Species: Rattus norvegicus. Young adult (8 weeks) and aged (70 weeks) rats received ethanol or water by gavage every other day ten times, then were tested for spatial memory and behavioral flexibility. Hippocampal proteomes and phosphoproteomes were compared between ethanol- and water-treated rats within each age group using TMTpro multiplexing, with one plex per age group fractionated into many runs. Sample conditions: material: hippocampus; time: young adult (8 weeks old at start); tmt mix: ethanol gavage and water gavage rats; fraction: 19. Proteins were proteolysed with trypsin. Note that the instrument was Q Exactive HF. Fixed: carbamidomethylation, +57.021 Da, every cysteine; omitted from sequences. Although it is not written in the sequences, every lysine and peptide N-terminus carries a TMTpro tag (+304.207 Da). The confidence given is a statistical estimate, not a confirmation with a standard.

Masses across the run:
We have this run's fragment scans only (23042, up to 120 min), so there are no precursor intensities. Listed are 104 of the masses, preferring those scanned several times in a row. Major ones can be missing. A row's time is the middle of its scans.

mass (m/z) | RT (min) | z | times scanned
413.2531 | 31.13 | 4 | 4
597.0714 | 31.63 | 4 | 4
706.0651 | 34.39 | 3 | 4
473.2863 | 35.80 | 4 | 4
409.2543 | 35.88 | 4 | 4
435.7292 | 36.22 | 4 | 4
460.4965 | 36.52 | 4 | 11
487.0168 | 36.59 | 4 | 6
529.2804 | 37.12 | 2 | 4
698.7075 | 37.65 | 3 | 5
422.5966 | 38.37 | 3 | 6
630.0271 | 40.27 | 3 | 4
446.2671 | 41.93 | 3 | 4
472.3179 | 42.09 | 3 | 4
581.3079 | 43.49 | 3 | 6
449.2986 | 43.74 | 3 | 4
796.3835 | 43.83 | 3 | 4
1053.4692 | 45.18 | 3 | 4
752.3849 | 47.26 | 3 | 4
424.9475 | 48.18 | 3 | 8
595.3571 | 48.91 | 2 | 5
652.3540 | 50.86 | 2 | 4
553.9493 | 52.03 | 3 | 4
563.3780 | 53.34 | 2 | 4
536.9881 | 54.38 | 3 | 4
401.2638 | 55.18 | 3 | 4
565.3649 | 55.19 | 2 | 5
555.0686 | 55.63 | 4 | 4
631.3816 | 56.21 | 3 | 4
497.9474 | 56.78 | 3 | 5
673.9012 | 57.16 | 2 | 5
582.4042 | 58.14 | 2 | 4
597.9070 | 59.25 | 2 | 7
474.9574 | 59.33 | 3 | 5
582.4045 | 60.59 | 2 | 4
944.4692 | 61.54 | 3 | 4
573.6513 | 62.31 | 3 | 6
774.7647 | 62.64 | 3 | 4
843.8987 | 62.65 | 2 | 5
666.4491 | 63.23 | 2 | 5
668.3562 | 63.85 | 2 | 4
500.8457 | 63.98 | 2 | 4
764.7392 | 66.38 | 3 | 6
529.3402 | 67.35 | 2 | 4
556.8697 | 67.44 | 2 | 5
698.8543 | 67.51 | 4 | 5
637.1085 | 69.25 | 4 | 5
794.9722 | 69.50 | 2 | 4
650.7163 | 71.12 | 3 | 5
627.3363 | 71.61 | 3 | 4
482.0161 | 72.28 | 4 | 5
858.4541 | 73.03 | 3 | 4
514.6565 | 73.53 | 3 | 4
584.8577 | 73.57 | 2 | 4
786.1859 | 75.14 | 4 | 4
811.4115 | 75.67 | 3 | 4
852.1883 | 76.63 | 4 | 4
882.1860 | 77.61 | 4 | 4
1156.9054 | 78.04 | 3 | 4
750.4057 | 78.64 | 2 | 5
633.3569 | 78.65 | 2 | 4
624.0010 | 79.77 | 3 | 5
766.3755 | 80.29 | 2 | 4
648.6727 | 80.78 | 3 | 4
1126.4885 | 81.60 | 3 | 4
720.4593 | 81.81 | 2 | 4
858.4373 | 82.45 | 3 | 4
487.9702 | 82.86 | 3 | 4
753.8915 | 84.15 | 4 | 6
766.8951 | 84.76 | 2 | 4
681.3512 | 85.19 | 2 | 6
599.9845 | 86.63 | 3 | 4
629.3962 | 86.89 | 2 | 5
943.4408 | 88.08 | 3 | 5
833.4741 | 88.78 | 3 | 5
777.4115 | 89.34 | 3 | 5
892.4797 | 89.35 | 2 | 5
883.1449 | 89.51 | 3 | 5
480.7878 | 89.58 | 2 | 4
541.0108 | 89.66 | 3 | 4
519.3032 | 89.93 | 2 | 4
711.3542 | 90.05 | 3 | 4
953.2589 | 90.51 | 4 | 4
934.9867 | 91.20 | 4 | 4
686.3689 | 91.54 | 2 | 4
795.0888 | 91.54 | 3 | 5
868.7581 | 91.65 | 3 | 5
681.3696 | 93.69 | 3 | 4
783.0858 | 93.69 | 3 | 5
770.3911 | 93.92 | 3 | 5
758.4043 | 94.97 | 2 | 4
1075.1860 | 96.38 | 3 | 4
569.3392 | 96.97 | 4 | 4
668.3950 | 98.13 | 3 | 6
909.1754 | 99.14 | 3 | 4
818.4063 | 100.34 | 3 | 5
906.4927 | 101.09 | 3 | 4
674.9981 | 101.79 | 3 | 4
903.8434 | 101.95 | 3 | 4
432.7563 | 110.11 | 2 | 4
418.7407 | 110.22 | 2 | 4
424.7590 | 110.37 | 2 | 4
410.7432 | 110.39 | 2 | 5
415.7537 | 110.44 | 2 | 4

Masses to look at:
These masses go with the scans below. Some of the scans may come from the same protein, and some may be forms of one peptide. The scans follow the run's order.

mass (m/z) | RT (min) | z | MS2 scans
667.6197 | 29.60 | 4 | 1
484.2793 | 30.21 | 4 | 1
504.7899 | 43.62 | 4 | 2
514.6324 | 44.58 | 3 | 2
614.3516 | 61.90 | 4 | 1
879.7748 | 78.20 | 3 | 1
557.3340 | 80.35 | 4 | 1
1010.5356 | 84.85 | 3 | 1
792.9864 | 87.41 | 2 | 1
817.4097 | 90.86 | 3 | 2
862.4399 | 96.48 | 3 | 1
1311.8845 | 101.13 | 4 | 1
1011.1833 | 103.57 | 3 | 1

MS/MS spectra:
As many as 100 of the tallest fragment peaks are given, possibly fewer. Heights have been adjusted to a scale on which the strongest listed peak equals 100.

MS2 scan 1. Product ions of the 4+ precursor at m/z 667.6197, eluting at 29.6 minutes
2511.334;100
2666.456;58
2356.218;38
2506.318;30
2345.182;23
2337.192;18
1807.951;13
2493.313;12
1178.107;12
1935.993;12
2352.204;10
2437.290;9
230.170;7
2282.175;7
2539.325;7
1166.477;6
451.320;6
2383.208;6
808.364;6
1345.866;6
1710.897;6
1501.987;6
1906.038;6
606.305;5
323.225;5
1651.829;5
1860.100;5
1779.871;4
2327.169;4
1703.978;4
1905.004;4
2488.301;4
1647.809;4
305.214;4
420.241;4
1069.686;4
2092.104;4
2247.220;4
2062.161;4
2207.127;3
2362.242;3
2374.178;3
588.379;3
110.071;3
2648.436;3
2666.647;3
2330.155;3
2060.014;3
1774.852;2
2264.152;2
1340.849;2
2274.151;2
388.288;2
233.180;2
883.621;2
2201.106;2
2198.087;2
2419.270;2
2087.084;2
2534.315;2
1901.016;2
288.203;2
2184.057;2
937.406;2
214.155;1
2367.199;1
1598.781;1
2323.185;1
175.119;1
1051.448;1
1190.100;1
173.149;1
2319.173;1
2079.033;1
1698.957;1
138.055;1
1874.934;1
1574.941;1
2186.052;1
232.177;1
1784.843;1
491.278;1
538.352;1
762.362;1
Explained peaks:
1166.477 → b8
451.320 → y1
808.364 → b5
1501.987 → y5
606.305 → b3
1860.100 → y8
305.214 → whole tag
420.241 → b1
1069.686 → y4
2062.161 → y10
883.621 → y2
937.406 → b6
1598.781 → b9
1051.448 → b7
1784.843 → b11
491.278 → b2
Interpretation: DADSDENDKGEKK (0.90)

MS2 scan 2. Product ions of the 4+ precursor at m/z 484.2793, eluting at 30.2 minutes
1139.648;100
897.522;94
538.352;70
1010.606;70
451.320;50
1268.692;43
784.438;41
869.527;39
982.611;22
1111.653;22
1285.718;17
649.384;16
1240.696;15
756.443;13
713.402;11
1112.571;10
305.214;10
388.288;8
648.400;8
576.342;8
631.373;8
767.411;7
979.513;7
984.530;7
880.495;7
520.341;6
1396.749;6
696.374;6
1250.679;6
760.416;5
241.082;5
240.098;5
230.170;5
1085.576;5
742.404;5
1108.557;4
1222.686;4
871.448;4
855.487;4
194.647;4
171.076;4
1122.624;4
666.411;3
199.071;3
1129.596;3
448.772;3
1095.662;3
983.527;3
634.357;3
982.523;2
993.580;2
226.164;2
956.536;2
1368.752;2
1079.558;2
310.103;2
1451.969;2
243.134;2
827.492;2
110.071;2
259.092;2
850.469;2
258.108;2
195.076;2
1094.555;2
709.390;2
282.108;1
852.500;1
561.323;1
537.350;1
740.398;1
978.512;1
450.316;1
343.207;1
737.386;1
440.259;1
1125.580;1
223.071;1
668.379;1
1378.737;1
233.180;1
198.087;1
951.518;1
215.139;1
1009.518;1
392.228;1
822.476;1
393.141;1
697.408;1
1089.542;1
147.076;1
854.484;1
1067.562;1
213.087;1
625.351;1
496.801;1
Explained peaks:
1139.648 → b7
897.522 → b5
538.352 → y2
1010.606 → b6
451.320 → y1
1268.692 → b8
784.438 → b4
869.527 → a5
982.611 → a6
1111.653 → a7
649.384 → y3-NH3
1240.696 → a8
756.443 → a4
713.402 → b3
305.214 → whole tag
648.400 → y3-H2O
576.342 → b2
767.411 → b4-NH3
880.495 → b5-NH3
520.341 → y2-H2O
1396.749 → b9
696.374 → b3-NH3
1250.679 → b8-H2O
241.082 → internal EE-H2O
240.098 → internal EQ-H2O
1122.624 → b7-NH3
666.411 → y3
993.580 → b6-NH3
226.164 → y1++
1368.752 → a9
243.134 → internal LE
110.071 → imm(H)
259.092 → internal EE
258.108 → internal EQ
561.323 → b7-H2O++
440.259 → b5-H2O++
1378.737 → b9-H2O
215.139 → internal LE-CO
496.801 → b6-H2O++
Interpretation: RDHALLEEQSK (0.99)

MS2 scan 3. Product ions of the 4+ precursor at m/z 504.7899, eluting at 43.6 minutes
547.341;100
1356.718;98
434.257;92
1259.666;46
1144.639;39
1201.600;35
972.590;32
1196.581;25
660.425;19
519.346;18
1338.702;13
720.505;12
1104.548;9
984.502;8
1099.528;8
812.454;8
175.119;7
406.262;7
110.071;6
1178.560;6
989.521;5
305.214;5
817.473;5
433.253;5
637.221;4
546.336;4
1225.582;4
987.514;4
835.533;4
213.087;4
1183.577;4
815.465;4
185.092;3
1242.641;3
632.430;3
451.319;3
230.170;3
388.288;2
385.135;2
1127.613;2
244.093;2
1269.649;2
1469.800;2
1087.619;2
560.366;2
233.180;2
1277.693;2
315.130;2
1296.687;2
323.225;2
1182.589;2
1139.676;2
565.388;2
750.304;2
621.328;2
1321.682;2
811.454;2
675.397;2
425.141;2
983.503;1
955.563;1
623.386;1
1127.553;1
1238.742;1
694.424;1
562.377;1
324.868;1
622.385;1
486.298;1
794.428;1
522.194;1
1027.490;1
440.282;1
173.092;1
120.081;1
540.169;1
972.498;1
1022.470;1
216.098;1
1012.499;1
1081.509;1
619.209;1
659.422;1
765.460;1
Explained peaks:
547.341 → b2
1356.718 → y9
434.257 → b1
1259.666 → y8
1144.639 → y7
972.590 → y5
660.425 → b3
519.346 → a2
1338.702 → y9-H2O
720.505 → y3
175.119 → y1
406.262 → a1
110.071 → imm(H)
305.214 → whole tag
637.221 → internal PDGDHD
835.533 → y4
213.087 → internal PD
185.092 → internal PD-CO
1242.641 → y8-NH3
632.430 → a3
385.135 → internal PDGD
1127.613 → y7-NH3
1469.800 → y10
1087.619 → y6
621.328 → y8-H2O++
425.141 → internal DGDH
955.563 → y5-NH3
324.868 → y5+++
522.194 → internal PDGDH
Interpretation: EILPDGDHDLKR (0.99)

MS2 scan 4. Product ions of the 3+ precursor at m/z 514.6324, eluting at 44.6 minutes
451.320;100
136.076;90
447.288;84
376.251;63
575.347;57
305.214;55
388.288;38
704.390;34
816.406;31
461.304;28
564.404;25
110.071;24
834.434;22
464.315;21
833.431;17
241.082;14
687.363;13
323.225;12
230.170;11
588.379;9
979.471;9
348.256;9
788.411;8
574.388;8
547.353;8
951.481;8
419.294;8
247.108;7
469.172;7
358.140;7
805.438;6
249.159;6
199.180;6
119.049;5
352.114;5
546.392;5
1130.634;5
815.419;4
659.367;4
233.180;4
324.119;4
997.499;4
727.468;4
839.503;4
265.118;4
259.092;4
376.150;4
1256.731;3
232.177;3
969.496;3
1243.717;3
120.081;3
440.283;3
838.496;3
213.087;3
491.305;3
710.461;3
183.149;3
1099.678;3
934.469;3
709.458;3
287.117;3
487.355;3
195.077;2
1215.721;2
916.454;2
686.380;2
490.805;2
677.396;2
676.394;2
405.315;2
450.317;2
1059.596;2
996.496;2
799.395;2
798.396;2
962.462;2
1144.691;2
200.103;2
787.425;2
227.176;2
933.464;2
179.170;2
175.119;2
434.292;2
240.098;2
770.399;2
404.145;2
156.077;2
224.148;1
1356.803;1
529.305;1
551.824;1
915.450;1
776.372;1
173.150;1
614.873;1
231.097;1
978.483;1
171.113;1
Explained peaks: no assignments
Interpretation: unidentified

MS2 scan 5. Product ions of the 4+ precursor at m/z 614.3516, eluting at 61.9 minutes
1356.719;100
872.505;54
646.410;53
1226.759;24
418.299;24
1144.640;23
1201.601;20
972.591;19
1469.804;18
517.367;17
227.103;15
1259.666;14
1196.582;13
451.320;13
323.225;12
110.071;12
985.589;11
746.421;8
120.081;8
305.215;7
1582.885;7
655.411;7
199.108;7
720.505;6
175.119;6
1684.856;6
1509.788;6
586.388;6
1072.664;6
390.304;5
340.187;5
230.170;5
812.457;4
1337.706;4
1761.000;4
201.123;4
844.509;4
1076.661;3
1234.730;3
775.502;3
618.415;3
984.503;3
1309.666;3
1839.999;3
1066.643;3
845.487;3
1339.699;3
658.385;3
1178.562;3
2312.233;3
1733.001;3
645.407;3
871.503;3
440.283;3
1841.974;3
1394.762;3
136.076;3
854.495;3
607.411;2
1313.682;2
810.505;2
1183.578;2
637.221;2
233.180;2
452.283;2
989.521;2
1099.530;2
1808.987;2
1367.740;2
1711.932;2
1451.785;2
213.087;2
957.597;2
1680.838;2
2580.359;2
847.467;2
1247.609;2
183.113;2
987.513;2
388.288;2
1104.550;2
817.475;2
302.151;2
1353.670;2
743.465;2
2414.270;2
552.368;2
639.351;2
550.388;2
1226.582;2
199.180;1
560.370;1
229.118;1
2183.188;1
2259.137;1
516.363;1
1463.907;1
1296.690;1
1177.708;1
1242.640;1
Against scan 3, this peptide measures about 438.25 Da heavier. Shared peaks include scan 3's y1, y3, y5, y7, y8, y9 and y10. Shifted by that mass: that scan's b1 to 872.505 (b5 here), b2 to 985.589 (b6 here).
Explained peaks:
1356.719 → y9
872.505 → b5
646.410 → b3
418.299 → b1
1144.640 → y7
972.591 → y5
1469.804 → y10
517.367 → b2
227.103 → internal EP
1259.666 → y8
110.071 → imm(H)
985.589 → b6
305.215 → whole tag
1582.885 → y11
199.108 → internal EP-CO
720.505 → y3
175.119 → y1
390.304 → a1
340.187 → internal PEI
201.123 → internal VE-CO
844.509 → a5
618.415 → a3
1339.699 → y9-NH3
854.495 → b5-H2O
637.221 → internal PDGDHD
1808.987 → y13
1711.932 → y12
1451.785 → y10-H2O
213.087 → internal PD
957.597 → a6
847.467 → y12-H2O++
743.465 → b4
229.118 → internal VE
1177.708 → b8-H2O
1242.640 → y8-NH3
Interpretation: IVEPEILPDGDHDLKR (0.99)

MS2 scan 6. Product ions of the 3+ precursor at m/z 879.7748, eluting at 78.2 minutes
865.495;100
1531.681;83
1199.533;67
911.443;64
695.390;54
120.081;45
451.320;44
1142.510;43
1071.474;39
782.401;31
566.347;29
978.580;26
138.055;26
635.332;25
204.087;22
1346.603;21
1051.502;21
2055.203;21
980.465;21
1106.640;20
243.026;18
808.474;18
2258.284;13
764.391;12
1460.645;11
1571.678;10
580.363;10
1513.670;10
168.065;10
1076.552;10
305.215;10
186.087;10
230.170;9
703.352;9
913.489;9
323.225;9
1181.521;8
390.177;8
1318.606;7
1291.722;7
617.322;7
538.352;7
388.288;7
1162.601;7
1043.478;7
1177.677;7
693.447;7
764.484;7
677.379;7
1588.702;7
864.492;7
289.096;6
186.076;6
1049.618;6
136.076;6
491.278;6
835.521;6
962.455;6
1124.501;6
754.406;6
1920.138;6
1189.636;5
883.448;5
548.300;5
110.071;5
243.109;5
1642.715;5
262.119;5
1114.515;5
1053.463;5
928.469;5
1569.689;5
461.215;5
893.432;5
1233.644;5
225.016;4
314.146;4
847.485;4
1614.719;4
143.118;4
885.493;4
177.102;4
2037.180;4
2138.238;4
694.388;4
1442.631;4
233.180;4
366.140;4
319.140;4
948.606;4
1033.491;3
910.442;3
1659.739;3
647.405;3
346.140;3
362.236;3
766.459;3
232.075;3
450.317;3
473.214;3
Explained peaks:
865.495 → y5
1531.681 → b12
1199.533 → b9
911.443 → b6
695.390 → y3
120.081 → imm(F)
451.320 → y1
1142.510 → b8
1071.474 → b7
782.401 → b5
566.347 → y2
978.580 → y6
635.332 → b4
1346.603 → b10
1106.640 → y8
808.474 → y4
764.391 → b5-H2O
1460.645 → b11
1571.678 → b13-NH3
1513.670 → b12-H2O
305.215 → whole tag
186.087 → internal NA
1181.521 → b9-H2O
390.177 → internal AGFN
1318.606 → a10
1291.722 → y10
617.322 → b4-H2O
1043.478 → a7
1177.677 → y9
677.379 → y3-H2O
1588.702 → b13
289.096 → internal CAG
1049.618 → y7
491.278 → b2
1124.501 → b8-H2O
754.406 → a5
883.448 → a6
548.300 → b3
243.109 → internal NAG
1642.715 → b14-NH3
262.119 → internal FN
1114.515 → a8
1053.463 → b7-H2O
928.469 → y15++
893.432 → b6-H2O
314.146 → internal NAGA
847.485 → y5-H2O
1442.631 → b11-H2O
319.140 → internal GFN
1659.739 → b14
362.236 → b1
232.075 → internal CA
Interpretation: GEGSFECAGFNAGAIGIEDK (0.99)

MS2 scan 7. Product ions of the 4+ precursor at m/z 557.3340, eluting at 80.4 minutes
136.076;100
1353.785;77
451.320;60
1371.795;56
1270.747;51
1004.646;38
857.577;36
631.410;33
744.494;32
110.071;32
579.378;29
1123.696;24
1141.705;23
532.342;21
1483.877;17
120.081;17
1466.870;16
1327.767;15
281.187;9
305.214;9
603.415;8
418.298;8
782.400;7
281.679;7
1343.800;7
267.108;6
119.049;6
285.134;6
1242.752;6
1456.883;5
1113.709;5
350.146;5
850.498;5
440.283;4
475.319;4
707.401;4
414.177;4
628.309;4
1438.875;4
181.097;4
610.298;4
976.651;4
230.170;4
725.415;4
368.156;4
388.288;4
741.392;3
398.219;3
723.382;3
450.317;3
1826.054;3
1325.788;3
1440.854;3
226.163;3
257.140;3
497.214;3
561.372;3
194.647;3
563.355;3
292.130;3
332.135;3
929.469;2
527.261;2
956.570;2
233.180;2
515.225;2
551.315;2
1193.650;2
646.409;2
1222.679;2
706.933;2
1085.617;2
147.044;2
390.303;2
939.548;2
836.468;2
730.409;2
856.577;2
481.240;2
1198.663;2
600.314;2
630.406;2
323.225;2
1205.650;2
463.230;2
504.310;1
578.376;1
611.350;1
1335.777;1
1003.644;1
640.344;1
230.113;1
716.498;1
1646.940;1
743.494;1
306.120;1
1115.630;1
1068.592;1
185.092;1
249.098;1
Explained peaks:
136.076 → imm(Y)
1353.785 → b10-H2O
451.320 → y1
1371.795 → b10
1270.747 → b9
1004.646 → b7
857.577 → b6
631.410 → b4
744.494 → b5
110.071 → imm(H)
579.378 → y2
1123.696 → b8-H2O
1141.705 → b8
532.342 → b3
120.081 → imm(F)
1466.870 → b11-H2O
305.214 → whole tag
603.415 → a4
418.298 → b1
281.679 → y2-NH3++
1343.800 → a10
267.108 → internal HE
285.134 → internal FH
1242.752 → a9
1113.709 → a8
350.146 → internal HET-H2O
475.319 → b2
414.177 → internal FHE
976.651 → a7
725.415 → y3-NH3
368.156 → internal HET
398.219 → internal LFH
226.163 → y1++
257.140 → internal FH-CO
561.372 → y2-H2O
292.130 → internal YQ
527.261 → internal LFHE
956.570 → y5
515.225 → internal FHET
1222.679 → y7
1085.617 → y6
390.303 → a1
939.548 → y5-NH3
481.240 → internal HETL
1205.650 → y7-NH3
716.498 → a5
1068.592 → y6-NH3
249.098 → internal HE-H2O
Interpretation: IGGVILFHETLYQK (0.99)

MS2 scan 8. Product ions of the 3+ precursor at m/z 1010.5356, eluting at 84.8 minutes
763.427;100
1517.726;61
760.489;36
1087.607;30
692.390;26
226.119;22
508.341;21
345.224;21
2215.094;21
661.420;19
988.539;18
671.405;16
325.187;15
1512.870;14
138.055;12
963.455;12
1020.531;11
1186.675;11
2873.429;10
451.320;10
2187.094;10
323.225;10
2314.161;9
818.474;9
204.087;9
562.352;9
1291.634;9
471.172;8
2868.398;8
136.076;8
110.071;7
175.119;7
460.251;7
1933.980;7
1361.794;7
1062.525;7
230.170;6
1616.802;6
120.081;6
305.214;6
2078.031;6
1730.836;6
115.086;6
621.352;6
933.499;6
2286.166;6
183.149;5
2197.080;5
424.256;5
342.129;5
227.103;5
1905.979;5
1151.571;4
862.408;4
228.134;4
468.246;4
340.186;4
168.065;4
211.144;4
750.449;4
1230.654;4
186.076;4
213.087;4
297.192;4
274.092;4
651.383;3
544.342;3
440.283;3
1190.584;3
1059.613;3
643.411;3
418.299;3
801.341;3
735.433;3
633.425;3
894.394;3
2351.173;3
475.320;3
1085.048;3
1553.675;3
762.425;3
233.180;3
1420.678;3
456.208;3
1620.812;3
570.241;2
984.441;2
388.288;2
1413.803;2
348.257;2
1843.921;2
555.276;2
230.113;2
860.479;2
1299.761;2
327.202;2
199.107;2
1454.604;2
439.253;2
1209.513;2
Explained peaks:
763.427 → b5
1517.726 → y13
1087.607 → b8
692.390 → b4
226.119 → internal PQ
345.224 → y3
988.539 → b7
325.187 → internal PQV
1512.870 → b12
963.455 → y8
1186.675 → b9
1291.634 → y11
175.119 → y1
460.251 → y4
1062.525 → y9
1616.802 → y14
305.214 → whole tag
1730.836 → y15
621.352 → b3
424.256 → internal PQVV
227.103 → internal PE
862.408 → y7
228.134 → internal QV
651.383 → internal PQVVLN
1190.584 → y10
1059.613 → a8
735.433 → a5
1420.678 → y12
456.208 → internal PETQ
1413.803 → b11
1843.921 → y16
555.276 → internal PETQV
230.113 → internal TQ
860.479 → b6
1299.761 → b10
327.202 → internal QVV
199.107 → internal PE-CO
Interpretation: STQAAPQVVLNVPETQVTCLEN(+0.98)GLR (0.99)

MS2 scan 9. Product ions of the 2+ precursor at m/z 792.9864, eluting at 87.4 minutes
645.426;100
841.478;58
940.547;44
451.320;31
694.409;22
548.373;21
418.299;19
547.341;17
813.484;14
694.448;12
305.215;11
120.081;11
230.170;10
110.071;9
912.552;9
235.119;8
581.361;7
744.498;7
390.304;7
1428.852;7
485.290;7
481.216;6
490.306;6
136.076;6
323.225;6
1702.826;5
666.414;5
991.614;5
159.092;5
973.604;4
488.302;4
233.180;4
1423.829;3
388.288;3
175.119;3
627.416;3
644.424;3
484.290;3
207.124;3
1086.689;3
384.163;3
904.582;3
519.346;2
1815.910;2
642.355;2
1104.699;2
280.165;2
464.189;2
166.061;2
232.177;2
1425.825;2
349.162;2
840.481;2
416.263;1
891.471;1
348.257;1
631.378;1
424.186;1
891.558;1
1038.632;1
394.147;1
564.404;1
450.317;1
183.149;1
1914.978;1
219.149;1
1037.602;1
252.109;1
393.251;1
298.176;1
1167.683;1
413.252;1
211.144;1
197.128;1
Explained peaks:
645.426 → y3
841.478 → b4
940.547 → b5
451.320 → y1
694.409 → b3
548.373 → y2
418.299 → b1
547.341 → b2
813.484 → a4
305.215 → whole tag
120.081 → imm(F)
912.552 → a5
744.498 → y4
390.304 → a1
666.414 → a3
627.416 → y3-H2O
519.346 → a2
424.186 → internal EFF
891.558 → y5
1038.632 → y6
1037.602 → b6
1167.683 → y7
197.128 → internal VP
Interpretation: LEFFVPPK (0.99)

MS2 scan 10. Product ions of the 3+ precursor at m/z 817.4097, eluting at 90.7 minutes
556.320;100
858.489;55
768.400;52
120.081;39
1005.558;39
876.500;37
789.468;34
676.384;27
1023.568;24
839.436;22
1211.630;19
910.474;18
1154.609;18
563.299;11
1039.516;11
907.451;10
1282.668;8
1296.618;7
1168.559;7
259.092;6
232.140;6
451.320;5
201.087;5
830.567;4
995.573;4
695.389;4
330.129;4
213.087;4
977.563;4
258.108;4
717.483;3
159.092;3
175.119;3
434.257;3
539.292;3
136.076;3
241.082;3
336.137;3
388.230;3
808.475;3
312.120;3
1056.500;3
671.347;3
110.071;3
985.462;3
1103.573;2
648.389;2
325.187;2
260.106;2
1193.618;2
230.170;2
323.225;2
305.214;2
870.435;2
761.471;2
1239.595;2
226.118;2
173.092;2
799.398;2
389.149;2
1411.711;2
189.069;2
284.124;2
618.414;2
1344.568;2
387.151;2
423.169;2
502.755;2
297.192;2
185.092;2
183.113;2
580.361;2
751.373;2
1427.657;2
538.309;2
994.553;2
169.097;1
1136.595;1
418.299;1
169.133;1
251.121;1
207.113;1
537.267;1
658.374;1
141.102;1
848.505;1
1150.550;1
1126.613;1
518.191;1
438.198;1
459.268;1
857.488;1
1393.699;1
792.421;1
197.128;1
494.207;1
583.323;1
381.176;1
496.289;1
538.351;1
Explained peaks:
556.320 → y6
858.489 → b5-H2O
768.400 → y8
120.081 → imm(F)
1005.558 → b6-H2O
876.500 → b5
789.468 → b4
676.384 → b3
1023.568 → b6
839.436 → y9
1211.630 → b8
910.474 → y10
1154.609 → b7
563.299 → b2
1039.516 → y11
1282.668 → b9
1296.618 → y14
1168.559 → y12
259.092 → internal EE
232.140 → y2
201.087 → internal AE
995.573 → a6
330.129 → internal AEE
213.087 → internal PD
258.108 → internal GAE
175.119 → y1
434.257 → b1
539.292 → y6-NH3
241.082 → internal EE-H2O
336.137 → internal FMG
388.230 → y4
312.120 → internal AEE-H2O
671.347 → y7
648.389 → a3
325.187 → internal PAGV
260.106 → internal MGA
1193.618 → b8-H2O
305.214 → whole tag
761.471 → a4
1239.595 → y13
226.118 → internal PAG
173.092 → internal AE-CO
389.149 → internal MGAE
1411.711 → b10
189.069 → internal MG
284.124 → internal APD
387.151 → internal GAEE
423.169 → internal SFMG
185.092 → internal PD-CO
751.373 → y8-NH3
1427.657 → y15
169.097 → internal AP
1136.595 → b7-H2O
537.267 → internal PDPAGV
658.374 → b3-H2O
141.102 → internal AP-CO
848.505 → a5
1150.550 → y12-H2O
1126.613 → a7
438.198 → internal PDPAG
459.268 → y5
1393.699 → b10-H2O
381.176 → internal APDP
Interpretation: EELLSFMGAEEAAPDPAGVGR (0.99)

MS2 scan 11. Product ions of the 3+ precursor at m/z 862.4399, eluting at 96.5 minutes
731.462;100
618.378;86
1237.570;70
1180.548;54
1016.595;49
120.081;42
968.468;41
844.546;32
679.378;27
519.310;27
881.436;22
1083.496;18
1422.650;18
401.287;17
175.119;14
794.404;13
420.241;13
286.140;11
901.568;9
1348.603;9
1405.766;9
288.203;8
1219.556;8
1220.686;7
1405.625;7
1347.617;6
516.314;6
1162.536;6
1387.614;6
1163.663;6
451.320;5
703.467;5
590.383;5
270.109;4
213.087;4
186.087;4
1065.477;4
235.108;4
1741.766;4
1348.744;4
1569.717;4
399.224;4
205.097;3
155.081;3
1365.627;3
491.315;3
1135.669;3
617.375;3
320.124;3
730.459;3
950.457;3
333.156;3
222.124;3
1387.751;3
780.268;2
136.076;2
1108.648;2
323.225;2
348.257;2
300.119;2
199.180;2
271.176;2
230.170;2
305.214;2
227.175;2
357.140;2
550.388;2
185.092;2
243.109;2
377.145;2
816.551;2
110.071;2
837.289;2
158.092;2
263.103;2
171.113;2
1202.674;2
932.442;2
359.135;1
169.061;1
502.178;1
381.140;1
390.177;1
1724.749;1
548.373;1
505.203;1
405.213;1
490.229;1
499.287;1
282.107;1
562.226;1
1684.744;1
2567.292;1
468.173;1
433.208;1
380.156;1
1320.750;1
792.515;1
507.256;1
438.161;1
Explained peaks:
731.462 → b4
618.378 → b3
1237.570 → y11
1180.548 → y10
1016.595 → b7
120.081 → imm(F)
968.468 → y8
844.546 → b5
679.378 → y5
519.310 → b2
881.436 → y7
1083.496 → y9
1422.650 → y13
401.287 → y3
175.119 → y1
794.404 → y6
420.241 → b1
286.140 → internal LGD
901.568 → b6
1348.603 → y12-NH3
1405.766 → b11
288.203 → y2
1219.556 → y11-H2O
1220.686 → b9
1405.625 → y13-NH3
1347.617 → y12-H2O
516.314 → y4
1162.536 → y10-H2O
1163.663 → b8
703.467 → a4
590.383 → a3
270.109 → internal GPD
213.087 → internal PD
186.087 → internal GQ
1065.477 → y9-H2O
235.108 → internal DF-CO
1741.766 → y16
1348.744 → b10
1569.717 → y14
399.224 → internal ILGD
205.097 → internal FG
155.081 → internal GP
1365.627 → y12
491.315 → a2
1135.669 → a8
320.124 → internal GDF
950.457 → y8-H2O
333.156 → internal FGQ
1387.751 → b11-H2O
136.076 → imm(Y)
300.119 → internal PDS
199.180 → internal IL-CO
271.176 → y2-NH3
305.214 → whole tag
227.175 → internal IL
357.140 → internal GPDS
185.092 → internal PD-CO
243.109 → internal GQG
377.145 → internal GDFG
816.551 → a5
158.092 → y1-NH3
263.103 → internal DF
171.113 → internal LG
1202.674 → b9-H2O
502.178 → internal PDSSD
390.177 → internal FGQG
1724.749 → y16-NH3
499.287 → y4-NH3
282.107 → internal PDS-H2O
1684.744 → y15
433.208 → internal LGDF
1320.750 → a10
Interpretation: DVVILGDFGQGPDSSDYDILR (0.99)

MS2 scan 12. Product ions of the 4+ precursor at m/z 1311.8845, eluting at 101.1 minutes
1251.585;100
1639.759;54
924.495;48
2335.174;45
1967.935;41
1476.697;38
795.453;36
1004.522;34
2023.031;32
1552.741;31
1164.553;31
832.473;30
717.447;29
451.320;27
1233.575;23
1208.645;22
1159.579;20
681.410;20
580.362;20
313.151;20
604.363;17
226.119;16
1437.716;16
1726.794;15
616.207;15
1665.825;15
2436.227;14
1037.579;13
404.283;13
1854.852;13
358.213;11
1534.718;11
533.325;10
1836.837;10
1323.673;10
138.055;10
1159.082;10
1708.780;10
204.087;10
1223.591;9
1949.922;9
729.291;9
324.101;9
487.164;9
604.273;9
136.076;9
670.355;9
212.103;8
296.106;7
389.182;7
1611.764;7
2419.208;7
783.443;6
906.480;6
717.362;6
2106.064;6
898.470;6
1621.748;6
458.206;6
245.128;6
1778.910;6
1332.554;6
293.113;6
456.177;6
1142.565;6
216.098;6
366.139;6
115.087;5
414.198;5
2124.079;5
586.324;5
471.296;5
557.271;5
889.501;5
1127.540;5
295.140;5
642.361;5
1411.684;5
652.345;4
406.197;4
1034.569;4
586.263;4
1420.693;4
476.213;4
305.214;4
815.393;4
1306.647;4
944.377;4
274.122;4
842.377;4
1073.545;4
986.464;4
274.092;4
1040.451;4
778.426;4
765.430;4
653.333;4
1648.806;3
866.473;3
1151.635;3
Explained peaks:
1251.585 → b9
1639.759 → b12
924.495 → y5
2335.174 → y18
1967.935 → b15
1476.697 → b11
795.453 → y4
1004.522 → b7
2023.031 → y15
1552.741 → y11
1164.553 → b8
832.473 → b5
717.447 → b4
451.320 → y1
1233.575 → b9-H2O
1208.645 → y8
1159.579 → y18-NH3++
681.410 → y3
580.362 → y2
313.151 → internal SPQ
604.363 → b3
226.119 → internal PQ
1437.716 → y10
1726.794 → b13
616.207 → internal CYYE
1665.825 → y12
2436.227 → y19
1037.579 → y6
404.283 → b1
1854.852 → b14
358.213 → internal PFL
1534.718 → y11-H2O
533.325 → b2
1836.837 → b14-H2O
1323.673 → y9
1159.082 → y18-H2O++
1708.780 → b13-H2O
1223.591 → a9
1949.922 → b15-H2O
324.101 → internal CY
487.164 → internal CYY
604.273 → internal PQYSQ
136.076 → imm(Y)
670.355 → internal PNTPFL
212.103 → internal PN
296.106 → internal CY-CO
389.182 → internal PQY
1611.764 → a12
2419.208 → y19-NH3
906.480 → y5-H2O
717.362 → internal PQYSQI
2106.064 → y16-H2O
1621.748 → b12-H2O
245.128 → internal PF
1778.910 → y13
293.113 → internal YE
456.177 → internal YYE
216.098 → internal SQ
414.198 → internal TPNT
2124.079 → y16
586.324 → internal PFLID
471.296 → internal PFLI
557.271 → internal PNTPF
889.501 → b6
295.140 → internal SPQ-H2O
406.197 → internal YEI
1420.693 → y10-NH3
476.213 → internal SPQY
305.214 → whole tag
1306.647 → y9-NH3
274.122 → internal IC
778.426 → y4-NH3
653.333 → y9-H2O++
1648.806 → y12-NH3
Interpretation: VEAIDGDCSPQYSQICYYEILTPNTPFLIDNDGNIENTEK (0.99)

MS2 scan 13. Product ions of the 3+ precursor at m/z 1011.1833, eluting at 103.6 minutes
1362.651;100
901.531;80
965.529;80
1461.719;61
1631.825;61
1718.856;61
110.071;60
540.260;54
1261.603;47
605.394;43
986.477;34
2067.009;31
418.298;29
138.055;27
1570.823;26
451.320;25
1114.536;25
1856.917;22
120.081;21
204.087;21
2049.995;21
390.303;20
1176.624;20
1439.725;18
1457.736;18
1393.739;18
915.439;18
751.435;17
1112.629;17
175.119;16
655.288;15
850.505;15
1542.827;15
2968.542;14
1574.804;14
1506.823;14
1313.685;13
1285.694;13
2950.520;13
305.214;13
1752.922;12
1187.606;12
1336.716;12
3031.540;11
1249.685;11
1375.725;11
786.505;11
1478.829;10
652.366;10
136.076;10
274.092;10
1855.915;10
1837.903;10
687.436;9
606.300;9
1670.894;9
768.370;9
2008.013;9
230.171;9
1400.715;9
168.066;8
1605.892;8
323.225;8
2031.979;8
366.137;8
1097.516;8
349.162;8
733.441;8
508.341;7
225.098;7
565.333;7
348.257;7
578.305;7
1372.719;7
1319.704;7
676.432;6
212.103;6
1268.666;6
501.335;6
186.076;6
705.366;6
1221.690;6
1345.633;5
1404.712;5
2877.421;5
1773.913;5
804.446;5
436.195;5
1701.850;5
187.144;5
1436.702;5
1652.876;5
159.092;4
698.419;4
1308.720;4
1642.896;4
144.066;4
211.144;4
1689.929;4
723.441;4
Explained peaks:
1362.651 → y11
901.531 → b6-CH4SO
965.529 → b6
1461.719 → y12
1631.825 → y14
1718.856 → y15
110.071 → imm(H)
540.260 → y4
1261.603 → y10
986.477 → y8
2067.009 → y18
418.298 → b1
1570.823 → b12
1114.536 → y9
120.081 → imm(F)
2049.995 → y18-NH3
390.303 → a1
1176.624 → b8
1439.725 → b11-H2O
1457.736 → b11
1393.739 → b11-CH4SO
915.439 → y7
751.435 → b4
1112.629 → b8-CH4SO
175.119 → y1
655.288 → y5
850.505 → b5
1542.827 → a12
1574.804 → y13
1506.823 → b12-CH4SO
1313.685 → b9
1285.694 → a9
305.214 → whole tag
1752.922 → b14-H2O
1336.716 → b10-CH4SO
3031.540 → prec
1249.685 → b9-CH4SO
786.505 → b5-CH4SO
652.366 → b3
1855.915 → y16
1837.903 → y16-H2O
687.436 → b4-CH4SO
606.300 → internal PNHSGL
768.370 → y6
1400.715 → b10
1605.892 → b13-CH4SO
1097.516 → y9-NH3
349.162 → internal PNH
225.098 → internal HS
565.333 → b2
1372.719 → a10
212.103 → internal PN
501.335 → b2-CH4SO
1345.633 → y11-NH3
436.195 → internal PNHS
1652.876 → b13-NH3
723.441 → a4
Interpretation: IM(+15.99)SVVDPNHSGLVTFQAFIDFMSR (0.99)

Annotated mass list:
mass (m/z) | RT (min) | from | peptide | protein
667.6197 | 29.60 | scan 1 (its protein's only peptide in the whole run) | DADSDENDKGEKK | Pum1 (rests on one peptide)
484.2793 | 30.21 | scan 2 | RDHALLEEQSK | Actn4
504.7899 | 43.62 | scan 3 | EILPDGDHDLKR | Aldoa (or a close relative)
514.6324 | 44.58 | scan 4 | unknown | -
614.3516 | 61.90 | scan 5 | IVEPEILPDGDHDLKR | Aldoa (or a close relative)
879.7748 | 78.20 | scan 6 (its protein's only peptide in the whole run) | GEGSFECAGFNAGAIGIEDK | Kbtbd3 (rests on one peptide)
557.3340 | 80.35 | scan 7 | IGGVILFHETLYQK | Aldoa (or a close relative)
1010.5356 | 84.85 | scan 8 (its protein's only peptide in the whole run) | STQAAPQVVLNVPETQVTCLEN(+0.98)GLR | Pmpcb (rests on one peptide)
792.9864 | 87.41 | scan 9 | LEFFVPPK | Sh2b1 (or a close relative)
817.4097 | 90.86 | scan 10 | EELLSFMGAEEAAPDPAGVGR | Sh2b1
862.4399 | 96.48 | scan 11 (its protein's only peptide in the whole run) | DVVILGDFGQGPDSSDYDILR | Eepd1 (rests on one peptide)
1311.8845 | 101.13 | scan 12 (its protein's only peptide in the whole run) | VEAIDGDCSPQYSQICYYEILTPNTPFLIDNDGNIENTEK | Clstn3 (rests on one peptide)
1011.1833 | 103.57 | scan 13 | IM(+15.99)SVVDPNHSGLVTFQAFIDFMSR | Actn4

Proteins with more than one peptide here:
- Scans 2 and 13: 2 peptides of Alpha-actinin-4 (Actn4, Q9QXQ0). These scans cover residues 633-643 and 814-837 of its 911 residues.
- Scans 3, 5 and 7: 3 peptides of Fructose-bisphosphate aldolase A (Aldoa, P05065). These scans cover residues 74-87 and 186-201 of its 364 residues. Each could also come from a close relative.
- Scans 9 and 10: 2 peptides of SH2B adapter protein 1 (Sh2b1, Q62985). These scans cover residues 250-270 and 306-313 of its 756 residues. 1 of the peptides could also come from a close relative.